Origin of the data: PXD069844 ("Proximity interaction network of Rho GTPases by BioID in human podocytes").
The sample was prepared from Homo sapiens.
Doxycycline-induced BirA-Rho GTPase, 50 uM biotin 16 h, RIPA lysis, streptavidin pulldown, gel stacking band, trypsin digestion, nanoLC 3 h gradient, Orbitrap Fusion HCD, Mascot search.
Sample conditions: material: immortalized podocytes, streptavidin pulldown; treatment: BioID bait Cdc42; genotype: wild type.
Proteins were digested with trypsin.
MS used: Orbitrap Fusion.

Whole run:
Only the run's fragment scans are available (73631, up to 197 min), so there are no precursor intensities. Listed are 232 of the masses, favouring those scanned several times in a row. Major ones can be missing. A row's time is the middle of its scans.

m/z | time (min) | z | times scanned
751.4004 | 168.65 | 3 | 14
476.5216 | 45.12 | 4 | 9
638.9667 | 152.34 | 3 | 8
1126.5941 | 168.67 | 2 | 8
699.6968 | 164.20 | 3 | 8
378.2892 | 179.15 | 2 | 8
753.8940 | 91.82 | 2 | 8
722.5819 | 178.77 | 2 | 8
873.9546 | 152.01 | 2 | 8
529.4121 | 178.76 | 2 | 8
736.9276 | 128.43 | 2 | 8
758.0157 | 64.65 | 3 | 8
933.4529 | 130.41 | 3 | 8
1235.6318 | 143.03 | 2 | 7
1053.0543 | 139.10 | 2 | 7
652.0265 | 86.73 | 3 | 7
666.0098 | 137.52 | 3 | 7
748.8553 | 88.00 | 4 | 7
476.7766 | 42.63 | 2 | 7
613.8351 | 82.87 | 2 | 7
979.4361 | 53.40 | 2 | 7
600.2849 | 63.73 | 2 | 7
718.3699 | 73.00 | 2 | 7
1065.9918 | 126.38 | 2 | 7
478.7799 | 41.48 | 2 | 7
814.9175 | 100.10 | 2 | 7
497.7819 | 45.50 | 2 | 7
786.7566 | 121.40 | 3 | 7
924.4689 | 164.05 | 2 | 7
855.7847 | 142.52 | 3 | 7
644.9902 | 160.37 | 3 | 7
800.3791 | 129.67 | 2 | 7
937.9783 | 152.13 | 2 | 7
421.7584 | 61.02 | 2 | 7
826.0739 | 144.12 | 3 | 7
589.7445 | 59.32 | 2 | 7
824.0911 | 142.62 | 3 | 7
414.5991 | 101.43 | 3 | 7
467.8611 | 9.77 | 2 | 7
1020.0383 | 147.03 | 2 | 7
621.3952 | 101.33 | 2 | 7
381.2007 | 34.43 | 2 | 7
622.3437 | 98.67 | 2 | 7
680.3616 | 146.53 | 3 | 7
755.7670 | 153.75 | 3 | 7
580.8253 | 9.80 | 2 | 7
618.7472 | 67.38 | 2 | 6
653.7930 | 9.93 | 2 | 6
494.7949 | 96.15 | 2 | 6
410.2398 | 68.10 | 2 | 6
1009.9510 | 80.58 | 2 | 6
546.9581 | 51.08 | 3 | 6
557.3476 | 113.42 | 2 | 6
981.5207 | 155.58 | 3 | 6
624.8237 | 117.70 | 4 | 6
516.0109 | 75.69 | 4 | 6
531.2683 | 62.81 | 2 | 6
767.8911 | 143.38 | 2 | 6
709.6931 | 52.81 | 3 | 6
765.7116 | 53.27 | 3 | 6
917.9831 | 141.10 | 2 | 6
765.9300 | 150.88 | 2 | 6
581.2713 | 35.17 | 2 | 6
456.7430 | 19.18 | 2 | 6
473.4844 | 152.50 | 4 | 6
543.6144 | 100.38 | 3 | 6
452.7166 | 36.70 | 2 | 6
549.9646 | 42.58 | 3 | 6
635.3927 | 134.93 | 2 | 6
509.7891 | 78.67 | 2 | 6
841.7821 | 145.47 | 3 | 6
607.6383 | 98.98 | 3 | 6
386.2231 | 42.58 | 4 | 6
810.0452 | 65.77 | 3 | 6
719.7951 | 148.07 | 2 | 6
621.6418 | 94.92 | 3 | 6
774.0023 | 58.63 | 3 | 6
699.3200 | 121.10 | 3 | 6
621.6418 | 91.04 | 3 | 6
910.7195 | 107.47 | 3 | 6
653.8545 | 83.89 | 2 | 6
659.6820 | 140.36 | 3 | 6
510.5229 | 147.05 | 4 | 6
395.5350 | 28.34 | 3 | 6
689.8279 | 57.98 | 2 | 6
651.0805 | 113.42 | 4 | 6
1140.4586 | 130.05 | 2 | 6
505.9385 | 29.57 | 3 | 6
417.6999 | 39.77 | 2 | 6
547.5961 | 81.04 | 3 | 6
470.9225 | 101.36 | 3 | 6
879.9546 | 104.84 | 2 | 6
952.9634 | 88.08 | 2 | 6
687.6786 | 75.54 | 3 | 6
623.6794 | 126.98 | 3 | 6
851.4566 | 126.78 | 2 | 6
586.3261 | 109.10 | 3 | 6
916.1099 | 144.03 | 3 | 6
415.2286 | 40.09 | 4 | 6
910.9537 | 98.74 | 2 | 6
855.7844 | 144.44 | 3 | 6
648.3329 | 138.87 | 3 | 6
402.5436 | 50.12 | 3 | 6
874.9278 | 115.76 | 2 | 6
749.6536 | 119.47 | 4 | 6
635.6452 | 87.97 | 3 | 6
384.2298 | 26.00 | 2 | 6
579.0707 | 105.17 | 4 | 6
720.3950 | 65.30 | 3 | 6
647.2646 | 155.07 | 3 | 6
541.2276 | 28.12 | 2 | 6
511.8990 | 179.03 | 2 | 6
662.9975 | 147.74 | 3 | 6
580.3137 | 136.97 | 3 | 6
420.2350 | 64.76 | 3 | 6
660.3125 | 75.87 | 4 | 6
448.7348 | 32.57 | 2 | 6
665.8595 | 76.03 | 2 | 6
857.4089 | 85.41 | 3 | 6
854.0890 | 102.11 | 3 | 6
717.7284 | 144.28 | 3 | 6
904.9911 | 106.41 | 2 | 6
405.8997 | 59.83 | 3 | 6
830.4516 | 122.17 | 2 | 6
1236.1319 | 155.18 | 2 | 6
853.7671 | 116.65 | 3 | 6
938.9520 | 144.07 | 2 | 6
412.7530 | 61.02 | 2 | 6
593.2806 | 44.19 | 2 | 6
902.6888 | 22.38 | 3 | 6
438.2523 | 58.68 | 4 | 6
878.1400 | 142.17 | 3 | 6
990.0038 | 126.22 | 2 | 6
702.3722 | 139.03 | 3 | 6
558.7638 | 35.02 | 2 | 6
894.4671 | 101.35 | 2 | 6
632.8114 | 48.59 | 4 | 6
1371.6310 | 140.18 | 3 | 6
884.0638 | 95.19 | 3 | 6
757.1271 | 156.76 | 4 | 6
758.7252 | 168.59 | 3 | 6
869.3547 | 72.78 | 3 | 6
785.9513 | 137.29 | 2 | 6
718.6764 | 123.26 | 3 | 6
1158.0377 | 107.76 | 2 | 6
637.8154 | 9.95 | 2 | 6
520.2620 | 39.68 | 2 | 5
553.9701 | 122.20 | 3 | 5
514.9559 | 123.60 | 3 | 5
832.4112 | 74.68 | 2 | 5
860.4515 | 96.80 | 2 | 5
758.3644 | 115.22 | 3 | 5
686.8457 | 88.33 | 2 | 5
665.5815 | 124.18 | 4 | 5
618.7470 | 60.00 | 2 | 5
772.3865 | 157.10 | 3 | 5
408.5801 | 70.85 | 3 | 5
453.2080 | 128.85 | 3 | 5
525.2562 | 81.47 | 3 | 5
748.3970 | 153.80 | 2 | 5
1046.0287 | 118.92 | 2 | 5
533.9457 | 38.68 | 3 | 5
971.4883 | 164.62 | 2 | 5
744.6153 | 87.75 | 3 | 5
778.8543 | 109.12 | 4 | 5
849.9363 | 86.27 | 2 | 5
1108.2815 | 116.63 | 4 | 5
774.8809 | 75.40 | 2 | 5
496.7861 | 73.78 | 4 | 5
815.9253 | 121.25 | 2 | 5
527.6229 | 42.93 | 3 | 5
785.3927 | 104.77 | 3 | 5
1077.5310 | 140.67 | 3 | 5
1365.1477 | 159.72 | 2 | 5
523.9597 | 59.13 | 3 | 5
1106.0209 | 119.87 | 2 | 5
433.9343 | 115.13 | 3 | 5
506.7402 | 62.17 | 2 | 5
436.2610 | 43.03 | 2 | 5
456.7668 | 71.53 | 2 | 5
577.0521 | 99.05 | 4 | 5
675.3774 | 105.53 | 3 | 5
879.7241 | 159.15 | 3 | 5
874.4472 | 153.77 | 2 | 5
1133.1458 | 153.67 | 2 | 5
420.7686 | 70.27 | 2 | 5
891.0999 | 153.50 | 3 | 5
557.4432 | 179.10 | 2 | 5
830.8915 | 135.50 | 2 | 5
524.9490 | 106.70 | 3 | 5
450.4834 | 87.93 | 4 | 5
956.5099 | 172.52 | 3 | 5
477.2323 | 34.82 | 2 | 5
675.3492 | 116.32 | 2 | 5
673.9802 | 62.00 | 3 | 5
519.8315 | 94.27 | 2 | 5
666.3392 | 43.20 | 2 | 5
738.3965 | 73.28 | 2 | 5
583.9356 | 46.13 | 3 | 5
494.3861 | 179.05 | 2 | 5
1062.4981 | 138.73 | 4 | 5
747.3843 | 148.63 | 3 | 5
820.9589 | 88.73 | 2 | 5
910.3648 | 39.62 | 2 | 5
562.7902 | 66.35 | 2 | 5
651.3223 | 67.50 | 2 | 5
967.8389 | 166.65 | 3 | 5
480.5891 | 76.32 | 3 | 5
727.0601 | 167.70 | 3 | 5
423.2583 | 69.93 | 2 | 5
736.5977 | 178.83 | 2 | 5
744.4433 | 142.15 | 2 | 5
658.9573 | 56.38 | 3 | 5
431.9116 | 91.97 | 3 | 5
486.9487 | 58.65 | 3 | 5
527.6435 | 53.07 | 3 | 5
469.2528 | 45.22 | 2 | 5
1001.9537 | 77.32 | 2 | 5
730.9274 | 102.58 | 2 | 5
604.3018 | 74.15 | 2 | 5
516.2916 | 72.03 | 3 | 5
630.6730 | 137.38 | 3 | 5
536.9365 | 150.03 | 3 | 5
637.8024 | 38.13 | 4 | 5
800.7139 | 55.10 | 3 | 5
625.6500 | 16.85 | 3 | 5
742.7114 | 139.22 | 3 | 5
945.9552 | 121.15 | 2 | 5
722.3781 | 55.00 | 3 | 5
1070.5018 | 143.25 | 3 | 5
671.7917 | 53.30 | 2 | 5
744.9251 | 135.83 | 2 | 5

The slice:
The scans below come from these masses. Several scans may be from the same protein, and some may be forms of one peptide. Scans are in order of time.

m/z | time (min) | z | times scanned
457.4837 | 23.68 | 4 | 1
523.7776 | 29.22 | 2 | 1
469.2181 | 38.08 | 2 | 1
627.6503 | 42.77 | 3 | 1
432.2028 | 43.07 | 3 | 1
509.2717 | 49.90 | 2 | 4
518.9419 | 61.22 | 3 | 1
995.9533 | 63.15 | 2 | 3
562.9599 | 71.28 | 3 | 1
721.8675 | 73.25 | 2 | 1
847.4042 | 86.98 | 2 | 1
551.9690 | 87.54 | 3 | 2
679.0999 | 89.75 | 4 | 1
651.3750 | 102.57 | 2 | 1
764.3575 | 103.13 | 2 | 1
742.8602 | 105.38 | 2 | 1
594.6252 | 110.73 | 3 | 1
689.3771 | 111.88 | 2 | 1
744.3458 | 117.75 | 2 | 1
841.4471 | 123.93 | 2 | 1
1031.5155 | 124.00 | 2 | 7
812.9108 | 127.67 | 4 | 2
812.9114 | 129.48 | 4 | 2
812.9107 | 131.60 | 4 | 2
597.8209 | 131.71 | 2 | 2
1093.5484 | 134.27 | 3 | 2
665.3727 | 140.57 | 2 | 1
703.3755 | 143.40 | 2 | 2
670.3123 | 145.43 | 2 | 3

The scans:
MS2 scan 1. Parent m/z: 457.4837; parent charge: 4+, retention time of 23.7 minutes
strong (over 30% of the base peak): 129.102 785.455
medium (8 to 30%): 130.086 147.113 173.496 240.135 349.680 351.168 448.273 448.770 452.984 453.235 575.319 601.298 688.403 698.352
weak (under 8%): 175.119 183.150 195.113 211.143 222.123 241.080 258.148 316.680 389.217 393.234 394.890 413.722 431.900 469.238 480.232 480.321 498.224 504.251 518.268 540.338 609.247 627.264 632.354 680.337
First choice: EKEEEKVEKPPDNQK
How sure: almost certain, 99%
Source protein: THO complex subunit 2 (THOC2, Q8NI27)
What each peak is:
* 129.102 = y1-H2O
* 130.086 = y1-NH3
* 147.113 = y1
* 195.113 = y3²⁺
* 240.135 = b2-H2O
* 258.148 = b2
* 349.680 = y6²⁺
* 389.217 = y3
* 394.890 = y10³⁺
* 413.722 = y7²⁺
* 452.984 = p-H2O⁴⁺
* 453.235 = p-NH3⁴⁺
* 469.238 = y8-H2O²⁺
* 498.224 = b4-H2O
* 504.251 = y4
* 518.268 = b13³⁺
* 601.298 = y5
* 627.264 = b5-H2O
* 680.337 = y6-H2O
* 698.352 = y6

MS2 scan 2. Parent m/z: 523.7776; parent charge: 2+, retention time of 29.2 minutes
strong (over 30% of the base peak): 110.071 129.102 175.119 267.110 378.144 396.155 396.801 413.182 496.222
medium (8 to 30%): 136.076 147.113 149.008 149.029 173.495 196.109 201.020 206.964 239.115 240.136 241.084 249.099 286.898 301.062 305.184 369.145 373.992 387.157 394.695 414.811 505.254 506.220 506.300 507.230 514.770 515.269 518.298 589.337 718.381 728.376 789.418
First choice: KT(fo)AEAGGVTGK
How sure: about even, 45%
Competing matches: (fo)-KTAEAGGVTGK [less likely, 25%]; K(fo)TAEAGGVTGK [less likely, 15%]
Source protein: Poly [ADP-ribose] polymerase 1 (PARP1, P09874)
What each peak is (best match):
* 129.102 = y1-H2O
* 147.113 = y1
* 240.136 = b2-H2O
* 305.184 = y3
* 515.269 = p-NH3²⁺
* 518.298 = y6
* 589.337 = y7
* 718.381 = y8
* 789.418 = y9

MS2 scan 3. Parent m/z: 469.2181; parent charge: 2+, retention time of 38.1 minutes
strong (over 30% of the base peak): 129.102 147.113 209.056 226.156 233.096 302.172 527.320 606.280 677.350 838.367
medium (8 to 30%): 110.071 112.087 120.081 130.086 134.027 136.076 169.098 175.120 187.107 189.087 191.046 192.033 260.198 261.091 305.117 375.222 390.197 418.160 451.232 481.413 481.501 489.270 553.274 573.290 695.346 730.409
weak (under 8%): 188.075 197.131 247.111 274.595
First choice: VC(cm)STNDLK
How sure: almost certain, 99%
Source protein: Poly [ADP-ribose] polymerase 1 (PARP1, P09874)
What each peak is:
* 129.102 = y1-H2O
* 130.086 = y1-NH3
* 147.113 = y1
* 233.096 = a2
* 260.198 = y2
* 261.091 = b2
* 375.222 = y3
* 418.160 = int. STND
* 489.270 = y4
* 573.290 = y5-NH3
* 677.350 = y6
* 838.367 = y7

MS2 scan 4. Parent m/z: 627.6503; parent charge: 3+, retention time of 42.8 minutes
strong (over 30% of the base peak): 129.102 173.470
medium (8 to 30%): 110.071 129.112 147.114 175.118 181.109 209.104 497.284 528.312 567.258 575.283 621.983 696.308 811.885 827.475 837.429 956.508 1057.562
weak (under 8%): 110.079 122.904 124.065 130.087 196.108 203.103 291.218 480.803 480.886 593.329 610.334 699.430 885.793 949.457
First choice: HATEQEKTEEGLGPNIK
How sure: almost certain, 99%
Source protein: Dolichyl-diphosphooligosaccharide--protein glycosyltransferase subunit STT3B (STT3B, Q8TCJ2)
What each peak is:
* 110.071 = Imm-H
* 129.102 = y1-H2O
* 130.087 = y1-NH3
* 147.114 = y1
* 181.109 = a2
* 209.104 = b2
* 528.312 = y5
* 567.258 = b5
* 593.329 = y11²⁺
* 621.983 = p-NH3³⁺
* 696.308 = b6
* 827.475 = y8
* 956.508 = y9
* 1057.562 = y10

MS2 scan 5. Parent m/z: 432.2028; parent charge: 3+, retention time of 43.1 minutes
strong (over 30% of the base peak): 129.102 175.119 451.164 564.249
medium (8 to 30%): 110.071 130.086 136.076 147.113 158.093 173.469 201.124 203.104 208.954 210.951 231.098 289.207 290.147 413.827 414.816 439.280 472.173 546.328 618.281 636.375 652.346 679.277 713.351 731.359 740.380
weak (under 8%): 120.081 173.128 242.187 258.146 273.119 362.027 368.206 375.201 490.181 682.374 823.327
First choice: LKTEGSDLC(cm)DR
How sure: highly likely, 95%
Source protein: Dolichyl-diphosphooligosaccharide--protein glycosyltransferase subunit 1 (RPN1, P04843)
What each peak is:
* 158.093 = y1-NH3
* 175.119 = y1
* 203.104 = int. TE-CO
* 231.098 = int. TE
* 242.187 = b2
* 273.119 = y2-NH3
* 290.147 = y2
* 451.164 = y3
* 564.249 = y4
* 679.277 = y5
* 713.351 = b7-H2O
* 731.359 = b7
* 823.327 = y7

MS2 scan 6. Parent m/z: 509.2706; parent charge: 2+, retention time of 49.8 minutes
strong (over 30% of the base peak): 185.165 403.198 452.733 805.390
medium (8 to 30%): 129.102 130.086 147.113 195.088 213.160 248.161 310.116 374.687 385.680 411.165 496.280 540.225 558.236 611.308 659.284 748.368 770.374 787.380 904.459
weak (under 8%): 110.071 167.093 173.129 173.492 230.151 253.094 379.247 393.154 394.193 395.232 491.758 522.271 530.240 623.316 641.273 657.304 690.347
First choice: LVGHDTFTK
How sure: almost certain, 99%
Source protein: Streptavidin (P22629, Streptomyces avidinii), a common contaminant
What each peak is:
* 110.071 = Imm-H
* 129.102 = y1-H2O
* 130.086 = y1-NH3
* 147.113 = y1
* 167.093 = int. GH-CO
* 185.165 = a2
* 195.088 = int. GH
* 213.160 = b2
* 230.151 = y2-H2O
* 248.161 = y2
* 253.094 = int. HD
* 310.116 = int. GHD
* 374.687 = y6²⁺
* 394.193 = y7-H2O²⁺
* 395.232 = y3
* 403.198 = y7²⁺
* 411.165 = int. GHDT
* 452.733 = y8²⁺
* 496.280 = y4
* 522.271 = b5
* 611.308 = y5
* 623.316 = b6
* 748.368 = y6
* 787.380 = y7-H2O
* 805.390 = y7
* 904.459 = y8

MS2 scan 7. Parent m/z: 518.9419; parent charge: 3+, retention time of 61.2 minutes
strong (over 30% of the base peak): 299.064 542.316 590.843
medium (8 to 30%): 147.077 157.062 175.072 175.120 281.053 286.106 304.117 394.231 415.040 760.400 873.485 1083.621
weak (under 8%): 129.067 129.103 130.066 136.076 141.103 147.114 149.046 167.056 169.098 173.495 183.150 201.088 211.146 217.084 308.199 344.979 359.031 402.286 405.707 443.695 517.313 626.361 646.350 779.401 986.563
First choice: SSEAPPLINEDVKR
How sure: almost certain, 99%
Source protein: Dolichyl-diphosphooligosaccharide--protein glycosyltransferase subunit 1 (RPN1, P04843)
What each peak is:
* 141.103 = int. AP-CO
* 147.077 = a2
* 157.062 = b2-H2O
* 169.098 = int. AP
* 175.072 = b2
* 175.120 = y1
* 183.150 = int. PL-CO
* 201.088 = int. EA
* 211.146 = int. PL
* 217.084 = int. SE
* 286.106 = b3-H2O
* 304.117 = b3
* 308.199 = int. PPL
* 402.286 = y3
* 517.313 = y4
* 542.316 = y9²⁺
* 590.843 = y10²⁺
* 626.361 = y11²⁺
* 646.350 = y5
* 760.400 = y6
* 873.485 = y7
* 986.563 = y8
* 1083.621 = y9

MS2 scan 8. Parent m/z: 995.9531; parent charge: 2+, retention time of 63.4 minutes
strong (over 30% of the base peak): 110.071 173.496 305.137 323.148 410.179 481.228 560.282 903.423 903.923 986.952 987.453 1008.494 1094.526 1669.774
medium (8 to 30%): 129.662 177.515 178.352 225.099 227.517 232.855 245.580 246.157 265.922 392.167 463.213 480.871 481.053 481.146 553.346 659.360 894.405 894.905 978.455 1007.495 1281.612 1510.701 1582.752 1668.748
First choice: NAHSATT(fo)WSGQYVGGAEAR
How sure: less likely, 20%
Competing matches: NAHSAT(fo)TWSGQYVGGAEAR [less likely, 20%]
Source protein: Streptavidin (P22629, Streptomyces avidinii), a common contaminant, if the peptide is right
What each peak is (best match):
* 110.071 = Imm-H
* 225.099 = int. HS
* 246.157 = y2
* 305.137 = b3-H2O
* 323.148 = b3
* 392.167 = b4-H2O
* 410.179 = b4
* 463.213 = b5-H2O
* 560.282 = y6
* 894.405 = y17-H2O²⁺
* 894.905 = y17-NH3²⁺
* 903.423 = y17²⁺
* 903.923 = y17²⁺ iso1
* 986.952 = p-H2O²⁺
* 987.453 = p-NH3²⁺
* 1007.495 = y10
* 1094.526 = y11
* 1510.701 = y14

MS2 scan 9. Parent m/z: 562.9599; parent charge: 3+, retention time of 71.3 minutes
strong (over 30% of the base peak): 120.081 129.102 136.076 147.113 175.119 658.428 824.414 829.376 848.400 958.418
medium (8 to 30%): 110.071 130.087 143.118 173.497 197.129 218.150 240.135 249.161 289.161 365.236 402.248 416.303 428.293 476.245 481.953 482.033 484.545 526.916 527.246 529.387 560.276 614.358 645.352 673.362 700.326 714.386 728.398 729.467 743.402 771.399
First choice: (fo)-VVDRDSEEAEIIRK
How sure: highly likely, 90%
Source protein: Poly [ADP-ribose] polymerase 1 (PARP1, P09874)
What each peak is:
* 129.102 = y1-H2O
* 130.087 = y1-NH3
* 147.113 = y1
* 365.236 = y6²⁺
* 416.303 = y3
* 529.387 = y4
* 658.428 = y5
* 673.362 = y11²⁺
* 700.326 = b6
* 729.467 = y6
* 771.399 = y13-H2O²⁺
* 829.376 = b7
* 958.418 = b8

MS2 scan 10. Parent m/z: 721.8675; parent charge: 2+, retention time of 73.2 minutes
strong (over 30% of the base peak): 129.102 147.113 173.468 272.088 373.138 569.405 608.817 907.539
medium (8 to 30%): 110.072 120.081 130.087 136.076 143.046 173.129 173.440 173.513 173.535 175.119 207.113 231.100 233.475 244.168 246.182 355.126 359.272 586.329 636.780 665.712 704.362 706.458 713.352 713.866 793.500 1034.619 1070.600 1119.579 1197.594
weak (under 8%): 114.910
First choice: (fo)-NETYNSHPLLVK
How sure: highly likely, 90%
Source protein: THO complex subunit 2 (THOC2, Q8NI27)
What each peak is:
* 110.072 = Imm-H
* 129.102 = y1-H2O
* 130.087 = y1-NH3
* 136.076 = Imm-Y
* 143.046 = b1
* 147.113 = y1
* 231.100 = int. ET
* 246.182 = y2
* 272.088 = b2
* 355.126 = b3-H2O
* 359.272 = y3
* 373.138 = b3
* 569.405 = y5
* 586.329 = y10²⁺
* 706.458 = y6
* 713.352 = p-NH3²⁺
* 793.500 = y7
* 907.539 = y8
* 1070.600 = y9

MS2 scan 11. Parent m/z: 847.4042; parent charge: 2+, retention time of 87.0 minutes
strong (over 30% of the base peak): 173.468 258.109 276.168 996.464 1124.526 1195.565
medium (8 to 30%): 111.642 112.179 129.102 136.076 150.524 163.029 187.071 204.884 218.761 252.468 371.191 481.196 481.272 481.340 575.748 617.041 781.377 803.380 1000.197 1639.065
First choice: ADALQAGASQFETS(fo)AAK
How sure: less likely, 25%
Competing matches: ADALQAGASQFET(fo)SAAK [less likely, 10%]
Source protein: Vesicle-associated membrane protein 3 (VAMP3, Q15836) (or a close relative), if the peptide is right
What each peak is (best match):
* 129.102 = y1-H2O
* 187.071 = b2
* 258.109 = b3
* 371.191 = b4
* 781.377 = y7
* 803.380 = y16-NH3²⁺
* 996.464 = y9
* 1124.526 = y11
* 1195.565 = y12

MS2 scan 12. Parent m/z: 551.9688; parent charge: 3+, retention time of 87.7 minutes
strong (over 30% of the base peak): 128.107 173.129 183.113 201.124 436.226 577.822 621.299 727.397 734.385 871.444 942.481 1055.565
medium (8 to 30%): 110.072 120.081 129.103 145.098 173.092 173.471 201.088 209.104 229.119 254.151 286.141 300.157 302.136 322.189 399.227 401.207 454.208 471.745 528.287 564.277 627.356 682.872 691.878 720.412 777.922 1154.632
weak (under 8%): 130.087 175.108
First choice: VTAEVVLAHLGGGSTSR
How sure: almost certain, 99%
Source protein: Dolichyl-diphosphooligosaccharide--protein glycosyltransferase subunit 1 (RPN1, P04843)
What each peak is:
* 110.072 = Imm-H
* 145.098 = int. TA-CO
* 173.092 = int. TA
* 173.129 = a2
* 183.113 = b2-H2O
* 201.088 = int. AE
* 201.124 = b2
* 209.104 = int. AH
* 229.119 = int. EV
* 254.151 = b3-H2O
* 300.157 = int. AEV
* 302.136 = int. TAE
* 322.189 = int. LAH
* 399.227 = int. AEVV
* 401.207 = b4
* 436.226 = y9²⁺
* 471.745 = y10²⁺
* 528.287 = y11²⁺
* 564.277 = y6
* 577.822 = y12²⁺
* 621.299 = y7
* 627.356 = y13²⁺
* 682.872 = y14-H2O²⁺
* 691.878 = y14²⁺
* 727.397 = y15²⁺
* 734.385 = y8
* 777.922 = y16²⁺
* 871.444 = y9
* 942.481 = y10
* 1055.565 = y11
* 1154.632 = y12

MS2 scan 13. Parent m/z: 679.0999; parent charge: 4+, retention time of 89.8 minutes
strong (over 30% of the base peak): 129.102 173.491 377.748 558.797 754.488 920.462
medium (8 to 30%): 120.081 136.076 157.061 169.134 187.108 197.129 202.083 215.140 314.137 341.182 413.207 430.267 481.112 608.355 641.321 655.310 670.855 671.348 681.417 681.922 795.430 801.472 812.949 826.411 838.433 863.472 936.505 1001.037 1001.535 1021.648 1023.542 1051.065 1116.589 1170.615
First choice: SNPSEVVEFTTC(cm)PDKPGIPVKPSVK
How sure: highly likely, 90%
Source protein: Fibronectin type-III domain-containing protein 3A (FNDC3A, Q9Y2H6)
What each peak is:
* 120.081 = Imm-F
* 129.102 = y1-H2O
* 202.083 = b2
* 314.137 = int. PSE
* 341.182 = int. PDK
* 377.748 = y7²⁺
* 413.207 = int. PSEV
* 430.267 = y4
* 641.321 = int. PSEVVE
* 681.417 = y13²⁺
* 681.922 = y13²⁺ iso1
* 754.488 = y7
* 936.505 = y17²⁺
* 1001.037 = y18²⁺
* 1021.648 = y10

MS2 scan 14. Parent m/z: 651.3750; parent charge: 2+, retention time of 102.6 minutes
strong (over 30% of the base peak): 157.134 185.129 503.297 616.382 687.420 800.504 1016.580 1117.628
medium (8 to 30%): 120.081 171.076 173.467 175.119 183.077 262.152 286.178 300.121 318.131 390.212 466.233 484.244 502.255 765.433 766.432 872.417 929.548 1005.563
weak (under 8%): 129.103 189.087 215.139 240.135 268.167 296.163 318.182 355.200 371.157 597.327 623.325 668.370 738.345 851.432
First choice: ALTSEIALLQSR
How sure: almost certain, 99%
Source protein: Dolichyl-diphosphooligosaccharide--protein glycosyltransferase subunit 1 (RPN1, P04843)
What each peak is:
* 157.134 = a2
* 171.076 = int. TS-H2O
* 175.119 = y1
* 185.129 = b2
* 189.087 = int. TS
* 215.139 = int. LT
* 262.152 = y2
* 268.167 = b3-H2O
* 286.178 = b3
* 300.121 = int. TSE-H2O
* 318.131 = int. TSE
* 355.200 = b4-H2O
* 390.212 = y3
* 484.244 = b5-H2O
* 502.255 = b5
* 503.297 = y4
* 597.327 = b6-H2O
* 616.382 = y5
* 668.370 = b7-H2O
* 687.420 = y6
* 800.504 = y7
* 929.548 = y8
* 1016.580 = y9
* 1117.628 = y10

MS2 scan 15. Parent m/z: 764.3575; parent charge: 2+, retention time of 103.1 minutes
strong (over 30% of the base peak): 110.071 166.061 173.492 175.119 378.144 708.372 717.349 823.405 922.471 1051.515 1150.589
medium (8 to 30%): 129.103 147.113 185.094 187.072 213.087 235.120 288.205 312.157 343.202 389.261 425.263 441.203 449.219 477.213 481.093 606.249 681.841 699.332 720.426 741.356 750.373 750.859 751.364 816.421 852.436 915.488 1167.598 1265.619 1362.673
First choice: (fo)-HPDVEVDGFSELR
How sure: highly likely, 90%
Source protein: Poly [ADP-ribose] polymerase 1 (PARP1, P09874)
What each peak is:
* 110.071 = Imm-H
* 166.061 = b1
* 175.119 = y1
* 185.094 = int. PD-CO
* 213.087 = int. PD
* 235.120 = a2
* 288.205 = y2
* 312.157 = int. PDV
* 378.144 = b3
* 441.203 = int. PDVE
* 449.219 = a4
* 477.213 = b4
* 606.249 = b5
* 681.841 = y12²⁺
* 708.372 = y6
* 823.405 = y7
* 922.471 = y8
* 1051.515 = y9
* 1150.589 = y10
* 1265.619 = y11
* 1362.673 = y12

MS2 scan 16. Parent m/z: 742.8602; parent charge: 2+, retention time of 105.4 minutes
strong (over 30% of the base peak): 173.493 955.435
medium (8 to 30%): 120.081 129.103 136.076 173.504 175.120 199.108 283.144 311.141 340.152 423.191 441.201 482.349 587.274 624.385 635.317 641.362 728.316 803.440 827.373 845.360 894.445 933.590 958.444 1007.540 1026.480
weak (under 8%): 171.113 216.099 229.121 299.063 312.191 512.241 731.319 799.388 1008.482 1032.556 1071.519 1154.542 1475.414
First choice: AGSPTLLNC(cm)LM(ox)YK
How sure: highly likely, 90%
Source protein: Dolichyl-diphosphooligosaccharide--protein glycosyltransferase subunit STT3B (STT3B, Q8TCJ2)
What each peak is:
* 129.103 = y1-H2O
* 136.076 = Imm-Y
* 216.099 = b3
* 312.191 = int. PTL
* 635.317 = y10²⁺
* 731.319 = y5
* 845.360 = y6
* 894.445 = y7-CH4SO
* 958.444 = y7
* 1071.519 = y8

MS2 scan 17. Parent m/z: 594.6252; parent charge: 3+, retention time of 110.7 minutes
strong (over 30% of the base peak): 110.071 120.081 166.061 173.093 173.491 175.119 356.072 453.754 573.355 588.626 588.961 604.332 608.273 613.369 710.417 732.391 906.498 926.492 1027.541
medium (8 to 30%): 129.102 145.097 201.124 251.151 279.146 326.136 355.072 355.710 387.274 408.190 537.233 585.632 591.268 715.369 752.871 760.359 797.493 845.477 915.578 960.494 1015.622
First choice: (fo)-HLEEAFTSEHWLVR
How sure: highly likely, 90%
Source protein: Dolichyl-diphosphooligosaccharide--protein glycosyltransferase subunit STT3B (STT3B, Q8TCJ2)
What each peak is:
* 110.071 = Imm-H
* 120.081 = Imm-F
* 166.061 = b1
* 175.119 = y1
* 251.151 = a2
* 279.146 = b2
* 355.710 = y5²⁺
* 387.274 = y3
* 408.190 = b3
* 537.233 = b4
* 573.355 = y4
* 588.626 = p-H2O³⁺
* 588.961 = p-NH3³⁺
* 608.273 = b5
* 710.417 = y5
* 926.492 = y7
* 1027.541 = y8

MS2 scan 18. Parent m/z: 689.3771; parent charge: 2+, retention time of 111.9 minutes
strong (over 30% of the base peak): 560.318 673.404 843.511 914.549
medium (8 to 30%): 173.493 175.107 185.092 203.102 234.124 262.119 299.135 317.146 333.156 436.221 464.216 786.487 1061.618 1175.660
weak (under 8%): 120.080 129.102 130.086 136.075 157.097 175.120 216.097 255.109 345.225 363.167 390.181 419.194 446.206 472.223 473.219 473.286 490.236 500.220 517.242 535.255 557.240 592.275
First choice: TTNFAGILSQGLR
How sure: almost certain, 99%
Source protein: Poly [ADP-ribose] polymerase 1 (PARP1, P09874)
What each peak is:
* 120.080 = Imm-F
* 175.107 = a2
* 175.120 = y1
* 185.092 = b2-H2O
* 203.102 = b2
* 216.097 = int. TN
* 234.124 = int. NF-CO
* 262.119 = int. NF
* 299.135 = b3-H2O
* 317.146 = b3
* 333.156 = int. NFA
* 345.225 = y3
* 363.167 = int. TNF
* 390.181 = int. NFAG
* 436.221 = a4
* 446.206 = b4-H2O
* 464.216 = b4
* 473.286 = y4
* 517.242 = b5-H2O
* 535.255 = b5
* 560.318 = y5
* 592.275 = b6
* 673.404 = y6
* 786.487 = y7
* 843.511 = y8
* 914.549 = y9
* 1061.618 = y10
* 1175.660 = y11

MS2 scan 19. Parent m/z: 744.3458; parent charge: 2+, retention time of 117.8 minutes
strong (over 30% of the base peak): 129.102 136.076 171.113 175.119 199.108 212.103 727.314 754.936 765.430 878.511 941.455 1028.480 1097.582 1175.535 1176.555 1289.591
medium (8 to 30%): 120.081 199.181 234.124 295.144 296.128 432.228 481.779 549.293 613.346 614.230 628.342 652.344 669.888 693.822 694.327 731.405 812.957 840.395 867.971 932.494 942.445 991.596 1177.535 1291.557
First choice: TPNFSTLLC(cm)YDR
How sure: almost certain, 99%
Source protein: THO complex subunit 2 (THOC2, Q8NI27)
What each peak is:
* 120.081 = Imm-F
* 136.076 = Imm-Y
* 171.113 = a2
* 175.119 = y1
* 199.108 = b2
* 212.103 = int. PN
* 295.144 = b3-H2O
* 296.128 = b3-NH3
* 614.230 = y4
* 693.822 = y11²⁺
* 727.314 = y5
* 840.395 = y6
* 941.455 = y7
* 1028.480 = y8
* 1175.535 = y9
* 1289.591 = y10

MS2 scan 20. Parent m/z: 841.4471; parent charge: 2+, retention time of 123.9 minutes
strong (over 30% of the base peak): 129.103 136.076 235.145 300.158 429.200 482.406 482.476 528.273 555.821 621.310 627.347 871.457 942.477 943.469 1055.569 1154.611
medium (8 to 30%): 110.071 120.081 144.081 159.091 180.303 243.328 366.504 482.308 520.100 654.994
First choice: (fo)-VTAEVVLAHLGGGSTSR
How sure: about even, 40%
Source protein: Dolichyl-diphosphooligosaccharide--protein glycosyltransferase subunit 1 (RPN1, P04843), if the peptide is right
What each peak is:
* 110.071 = Imm-H
* 300.158 = b3
* 429.200 = b4
* 528.273 = b5
* 621.310 = y7
* 627.347 = b6
* 871.457 = y9
* 942.477 = y10
* 1055.569 = y11
* 1154.611 = y12

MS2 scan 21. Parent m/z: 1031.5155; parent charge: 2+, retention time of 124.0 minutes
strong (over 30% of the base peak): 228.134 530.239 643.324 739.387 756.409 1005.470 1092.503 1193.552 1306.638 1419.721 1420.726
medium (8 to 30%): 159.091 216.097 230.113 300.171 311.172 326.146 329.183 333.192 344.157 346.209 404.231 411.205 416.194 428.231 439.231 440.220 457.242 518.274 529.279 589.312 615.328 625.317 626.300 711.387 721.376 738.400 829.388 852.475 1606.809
First choice: INTQWLLTSGTT(fo)EANAWK
How sure: about even, 50%
Competing matches: INTQWLLTSGT(fo)TEANAWK [less likely, 35%]
Source protein: Streptavidin (P22629, Streptomyces avidinii), a common contaminant
What each peak is (best match):
* 159.091 = Imm-W
* 216.097 = int. NT
* 228.134 = b2
* 230.113 = int. TQ
* 300.171 = int. WL
* 311.172 = b3-H2O
* 326.146 = int. NTQ-H2O
* 329.183 = b3
* 333.192 = y2
* 344.157 = int. NTQ
* 404.231 = y3
* 416.194 = int. TQW
* 428.231 = int. QWL
* 439.231 = b4-H2O
* 440.220 = b4-NH3
* 457.242 = b4
* 518.274 = y4
* 529.279 = int. TQWL
* 530.239 = int. NTQW
* 589.312 = y5
* 615.328 = a5
* 625.317 = b5-H2O
* 626.300 = b5-NH3
* 643.324 = b5
* 738.400 = b6-H2O
* 739.387 = b6-NH3
* 756.409 = b6
* 829.388 = y7-H2O
* 852.475 = b7-NH3
* 1005.470 = y9
* 1092.503 = y10
* 1193.552 = y11
* 1306.638 = y12
* 1419.721 = y13
* 1420.726 = y13 iso1

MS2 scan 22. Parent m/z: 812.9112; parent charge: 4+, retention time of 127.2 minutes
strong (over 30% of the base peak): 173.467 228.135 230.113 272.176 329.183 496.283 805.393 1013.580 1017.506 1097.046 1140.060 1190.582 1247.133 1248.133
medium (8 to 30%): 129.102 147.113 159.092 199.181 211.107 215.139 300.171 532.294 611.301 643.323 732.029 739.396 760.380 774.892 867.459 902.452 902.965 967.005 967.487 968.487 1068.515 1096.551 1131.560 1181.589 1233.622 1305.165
Compared with scan 6, this peptide measures about 2231.09 Da heavier. Shared peaks include that scan's y1, y4, y5 and y7.
First choice: INTQWLLTSGTTEANAWKS(fo)TLVGHDTFTK
How sure: about even, 60%
Competing matches: INTQWLLTSGTTEANAWKST(fo)LVGHDTFTK [less likely, 25%]
Source protein: Streptavidin (P22629, Streptomyces avidinii), a common contaminant
What each peak is (best match):
* 129.102 = y1-H2O
* 147.113 = y1
* 159.092 = Imm-W
* 211.107 = b2-NH3
* 215.139 = int. LT
* 228.135 = b2
* 230.113 = int. TQ
* 272.176 = int. WL-CO
* 300.171 = int. WL
* 329.183 = b3
* 496.283 = y4
* 611.301 = y5
* 643.323 = b5
* 739.396 = b6-NH3
* 760.380 = y21³⁺
* 805.393 = y7
* 902.452 = y16²⁺
* 1017.506 = y18²⁺
* 1096.551 = y20²⁺
* 1097.046 = y20²⁺ iso1
* 1131.560 = y21-NH3²⁺
* 1140.060 = y21²⁺
* 1181.589 = y22-H2O²⁺
* 1190.582 = y22²⁺
* 1233.622 = y11
* 1247.133 = y23²⁺

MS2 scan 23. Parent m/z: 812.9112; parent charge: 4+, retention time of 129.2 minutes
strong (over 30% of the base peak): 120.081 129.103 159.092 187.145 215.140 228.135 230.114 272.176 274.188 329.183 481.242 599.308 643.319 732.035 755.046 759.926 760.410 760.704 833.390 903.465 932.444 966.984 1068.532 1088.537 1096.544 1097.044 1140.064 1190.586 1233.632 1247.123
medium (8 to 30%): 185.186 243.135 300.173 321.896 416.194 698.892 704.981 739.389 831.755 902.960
First choice: INTQWLLTSGTTEANAWKSTLVGHDT(fo)FTK
How sure: less likely, 20%
Competing matches: INTQWLLTSGTTEANAWKSTLVGHDTFT(fo)K [less likely, 20%]
Source protein: Streptavidin (P22629, Streptomyces avidinii), a common contaminant, if the peptide is right
What each peak is (best match):
* 120.081 = Imm-F
* 129.103 = y1-H2O
* 159.092 = Imm-W
* 187.145 = int. LT-CO
* 215.140 = int. LT
* 228.135 = b2
* 230.114 = int. TQ
* 272.176 = int. WL-CO
* 300.173 = int. WL
* 329.183 = b3
* 416.194 = int. TQW
* 643.319 = b5
* 739.389 = b6-NH3
* 831.755 = y23³⁺
* 833.390 = y7
* 932.444 = y8
* 966.984 = y17²⁺
* 1096.544 = y20²⁺
* 1097.044 = y20²⁺ iso1
* 1140.064 = y21²⁺
* 1190.586 = y22²⁺
* 1233.632 = y11
* 1247.123 = y23²⁺

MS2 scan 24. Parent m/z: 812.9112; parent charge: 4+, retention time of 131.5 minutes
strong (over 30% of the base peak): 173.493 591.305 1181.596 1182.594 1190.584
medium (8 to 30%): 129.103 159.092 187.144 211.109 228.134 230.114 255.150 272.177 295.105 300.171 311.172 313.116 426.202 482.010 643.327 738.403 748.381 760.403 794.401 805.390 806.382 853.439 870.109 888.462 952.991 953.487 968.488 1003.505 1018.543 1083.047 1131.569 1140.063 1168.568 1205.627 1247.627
First choice: INTQWLLTS(fo)GTTEANAWKSTLVGHDTFTK
How sure: less likely, 25%
Competing matches: INTQWLLTSGT(fo)TEANAWKSTLVGHDTFTK [less likely, 10%]
Source protein: Streptavidin (P22629, Streptomyces avidinii), a common contaminant, if the peptide is right
What each peak is (best match):
* 129.103 = y1-H2O
* 159.092 = Imm-W
* 211.109 = b2-NH3
* 228.134 = b2
* 311.172 = b3-H2O
* 643.327 = b5
* 738.403 = b6-H2O
* 748.381 = y6
* 760.403 = y13²⁺
* 805.390 = y7
* 888.462 = y16²⁺
* 952.991 = y17²⁺
* 953.487 = y17²⁺ iso1
* 1003.505 = y18²⁺
* 1140.063 = y21²⁺
* 1181.596 = y22-H2O²⁺
* 1190.584 = y22²⁺
* 1205.627 = y11

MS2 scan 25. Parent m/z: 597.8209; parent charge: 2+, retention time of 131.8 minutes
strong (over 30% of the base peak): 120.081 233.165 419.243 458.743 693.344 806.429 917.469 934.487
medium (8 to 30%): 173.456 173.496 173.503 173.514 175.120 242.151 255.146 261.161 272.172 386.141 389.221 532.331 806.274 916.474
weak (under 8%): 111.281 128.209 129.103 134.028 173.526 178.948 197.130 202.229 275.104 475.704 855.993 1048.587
First choice: FLQLC(cm)IFPR
How sure: almost certain, 99%
Source protein: THO complex subunit 2 (THOC2, Q8NI27)
What each peak is:
* 120.081 = Imm-F
* 175.120 = y1
* 233.165 = a2
* 242.151 = int. LQ
* 255.146 = y2-NH3
* 261.161 = b2
* 272.172 = y2
* 389.221 = b3
* 419.243 = y3
* 532.331 = y4
* 693.344 = y5
* 806.429 = y6
* 917.469 = y7-NH3
* 934.487 = y7

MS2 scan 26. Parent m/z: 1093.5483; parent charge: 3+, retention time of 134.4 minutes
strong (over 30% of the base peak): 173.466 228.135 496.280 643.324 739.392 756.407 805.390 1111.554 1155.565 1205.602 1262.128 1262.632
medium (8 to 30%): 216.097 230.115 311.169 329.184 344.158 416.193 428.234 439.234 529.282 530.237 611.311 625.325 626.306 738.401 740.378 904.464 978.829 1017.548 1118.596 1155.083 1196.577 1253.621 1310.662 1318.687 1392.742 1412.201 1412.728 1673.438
First choice: INTQWLLTSGTTEANAWK(cm)STLVGHDTFTK
How sure: less likely, 35%
Source protein: Streptavidin (P22629, Streptomyces avidinii), a common contaminant, if the peptide is right
What each peak is:
* 228.135 = b2
* 230.115 = int. TQ
* 311.169 = b3-H2O
* 329.184 = b3
* 344.158 = int. NTQ
* 416.193 = int. TQW
* 428.234 = int. QWL
* 439.234 = b4-H2O
* 496.280 = y4
* 529.282 = int. TQWL
* 530.237 = int. NTQW
* 611.311 = y5
* 625.325 = b5-H2O
* 626.306 = b5-NH3
* 643.324 = b5
* 738.401 = b6-H2O
* 739.392 = b6-NH3
* 756.407 = b6
* 805.390 = y7
* 904.464 = y8
* 1017.548 = y9
* 1111.554 = y20²⁺
* 1118.596 = y10
* 1155.083 = y21²⁺
* 1196.577 = y22-H2O²⁺
* 1205.602 = y11
* 1253.621 = y23-NH3²⁺
* 1262.128 = y23²⁺
* 1262.632 = y23²⁺ iso1
* 1318.687 = y24²⁺

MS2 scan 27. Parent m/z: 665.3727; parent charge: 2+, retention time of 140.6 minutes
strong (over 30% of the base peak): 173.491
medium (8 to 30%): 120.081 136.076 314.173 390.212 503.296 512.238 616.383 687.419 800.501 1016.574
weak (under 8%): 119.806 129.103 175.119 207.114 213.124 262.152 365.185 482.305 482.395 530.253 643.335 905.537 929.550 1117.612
Against scan 14, this peptide measures about 28.00 Da heavier. Recurring here: scan 14's y3, y4, y5, y6, y7, y8, y9 and y10. Moved by the same mass: scan 14's b2 to 213.124, b3 to 314.173, b5 to 530.253.
First choice: (fo)-ALTSEIALLQSR
How sure: highly likely, 90%
Source protein: Dolichyl-diphosphooligosaccharide--protein glycosyltransferase subunit 1 (RPN1, P04843)
What each peak is:
* 175.119 = y1
* 213.124 = b2
* 262.152 = y2
* 314.173 = b3
* 390.212 = y3
* 503.296 = y4
* 512.238 = b5-H2O
* 530.253 = b5
* 616.383 = y5
* 643.335 = b6
* 687.419 = y6
* 800.501 = y7
* 929.550 = y8
* 1016.574 = y9
* 1117.612 = y10

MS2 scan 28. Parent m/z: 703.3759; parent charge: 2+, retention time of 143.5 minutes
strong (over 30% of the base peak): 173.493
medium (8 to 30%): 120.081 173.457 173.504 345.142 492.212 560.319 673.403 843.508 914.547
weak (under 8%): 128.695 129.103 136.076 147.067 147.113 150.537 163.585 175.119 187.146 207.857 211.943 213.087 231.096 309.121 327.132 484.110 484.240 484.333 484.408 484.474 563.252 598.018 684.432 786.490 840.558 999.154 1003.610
Against scan 18, this peptide measures about 28.00 Da heavier. The peaks in common include scan 18's y1, y5, y6, y7, y8 and y9. Moved by the same mass: that scan's b2 to 231.096, b3 to 345.142, b4 to 492.212, b5 to 563.252.
First choice: (fo)-TTNFAGILSQGLR
How sure: highly likely, 85%
Source protein: Poly [ADP-ribose] polymerase 1 (PARP1, P09874)
What each peak is:
* 120.081 = Imm-F
* 175.119 = y1
* 213.087 = b2-H2O
* 231.096 = b2
* 327.132 = b3-H2O
* 345.142 = b3
* 492.212 = b4
* 560.319 = y5
* 563.252 = b5
* 673.403 = y6
* 786.490 = y7
* 843.508 = y8
* 914.547 = y9

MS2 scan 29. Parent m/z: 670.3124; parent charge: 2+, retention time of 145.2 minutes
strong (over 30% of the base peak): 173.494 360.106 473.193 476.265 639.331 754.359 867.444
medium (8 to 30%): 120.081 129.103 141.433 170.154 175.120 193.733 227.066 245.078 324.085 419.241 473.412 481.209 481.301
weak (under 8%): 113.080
First choice: (fo)-SEDLLDYGPFR
How sure: highly likely, 85%
Source protein: Dolichyl-diphosphooligosaccharide--protein glycosyltransferase subunit 1 (RPN1, P04843)
What each peak is:
* 120.081 = Imm-F
* 175.120 = y1
* 227.066 = b2-H2O
* 245.078 = b2
* 360.106 = b3
* 419.241 = y3
* 473.193 = b4
* 476.265 = y4
* 639.331 = y5
* 754.359 = y6
* 867.444 = y7

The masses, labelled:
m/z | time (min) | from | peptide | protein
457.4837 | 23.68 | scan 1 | EKEEEKVEKPPDNQK | THOC2
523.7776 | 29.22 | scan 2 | KT(fo)AEAGGVTGK (site uncertain) | PARP1
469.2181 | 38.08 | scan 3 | VC(cm)STNDLK | PARP1
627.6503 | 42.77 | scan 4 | HATEQEKTEEGLGPNIK | STT3B
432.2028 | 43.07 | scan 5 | LKTEGSDLC(cm)DR | RPN1
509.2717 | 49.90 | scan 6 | LVGHDTFTK | Streptavidin (P22629) of Streptomyces avidinii, a contaminant
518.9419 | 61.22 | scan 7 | SSEAPPLINEDVKR | RPN1
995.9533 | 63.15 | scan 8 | NAHSATT(fo)WSGQYVGGAEAR (only a guess) | Streptavidin (P22629) of Streptomyces avidinii, a contaminant, if the peptide is right
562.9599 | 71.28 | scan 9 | (fo)-VVDRDSEEAEIIRK | PARP1
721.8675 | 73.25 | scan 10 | (fo)-NETYNSHPLLVK | THOC2
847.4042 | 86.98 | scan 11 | ADALQAGASQFETS(fo)AAK (only a guess) | VAMP3 (or a close relative), if the peptide is right
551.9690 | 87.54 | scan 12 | VTAEVVLAHLGGGSTSR | RPN1
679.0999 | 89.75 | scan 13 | SNPSEVVEFTTC(cm)PDKPGIPVKPSVK | FNDC3A
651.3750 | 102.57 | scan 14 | ALTSEIALLQSR | RPN1
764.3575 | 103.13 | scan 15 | (fo)-HPDVEVDGFSELR | PARP1
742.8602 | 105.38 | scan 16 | AGSPTLLNC(cm)LM(ox)YK | STT3B
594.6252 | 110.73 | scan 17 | (fo)-HLEEAFTSEHWLVR | STT3B
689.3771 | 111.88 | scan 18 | TTNFAGILSQGLR | PARP1
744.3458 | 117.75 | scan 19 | TPNFSTLLC(cm)YDR | THOC2
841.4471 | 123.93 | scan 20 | (fo)-VTAEVVLAHLGGGSTSR (only a guess) | RPN1, if the peptide is right
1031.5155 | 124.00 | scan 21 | INTQWLLTSGTT(fo)EANAWK (site uncertain) | Streptavidin (P22629) of Streptomyces avidinii, a contaminant
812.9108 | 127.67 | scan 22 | INTQWLLTSGTTEANAWKS(fo)TLVGHDTFTK (site uncertain) | Streptavidin (P22629) of Streptomyces avidinii, a contaminant
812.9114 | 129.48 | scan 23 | INTQWLLTSGTTEANAWKSTLVGHDT(fo)FTK (only a guess) | Streptavidin (P22629) of Streptomyces avidinii, a contaminant, if the peptide is right
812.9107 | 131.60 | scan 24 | INTQWLLTS(fo)GTTEANAWKSTLVGHDTFTK (only a guess) | Streptavidin (P22629) of Streptomyces avidinii, a contaminant, if the peptide is right
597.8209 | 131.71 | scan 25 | FLQLC(cm)IFPR | THOC2
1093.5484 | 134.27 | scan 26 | INTQWLLTSGTTEANAWK(cm)STLVGHDTFTK (only a guess) | Streptavidin (P22629) of Streptomyces avidinii, a contaminant, if the peptide is right
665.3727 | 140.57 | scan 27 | (fo)-ALTSEIALLQSR | RPN1
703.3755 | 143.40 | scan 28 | (fo)-TTNFAGILSQGLR | PARP1
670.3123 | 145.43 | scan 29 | (fo)-SEDLLDYGPFR | RPN1

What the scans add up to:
- Scans 1, 10, 19 and 25: 4 peptides of THO complex subunit 2 (THOC2, Q8NI27). These scans cover residues 331-345, 529-540, 977-985 and 1008-1019 of its 1593 residues.
- Scans 2, 3, 9, 15, 18 and 28: 5 peptides of Poly [ADP-ribose] polymerase 1 (PARP1, P09874). These scans cover residues 66-78, 87-97, 255-262, 803-816 and 866-878 of its 1014 residues.
- Scans 4, 16 and 17: 3 peptides of Dolichyl-diphosphooligosaccharide--protein glycosyltransferase subunit STT3B (STT3B, Q8TCJ2). These scans cover residues 520-536, 707-719 and 755-768 of its 826 residues.
- Scans 5, 7, 12, 14, 27 and 29: 5 peptides of Dolichyl-diphosphooligosaccharide--protein glycosyltransferase subunit 1 (RPN1, P04843). These scans cover residues 25-38, 49-65, 194-204 and 525-547 of its 607 residues. Scan 20 may belong here too.
- Scans 6, 21 and 22: 3 peptides of Streptavidin (P22629, Streptomyces avidinii), a common contaminant. These scans cover residues 128-156 of its 183 residues. Scans 8, 23, 24 and 26 may belong here too.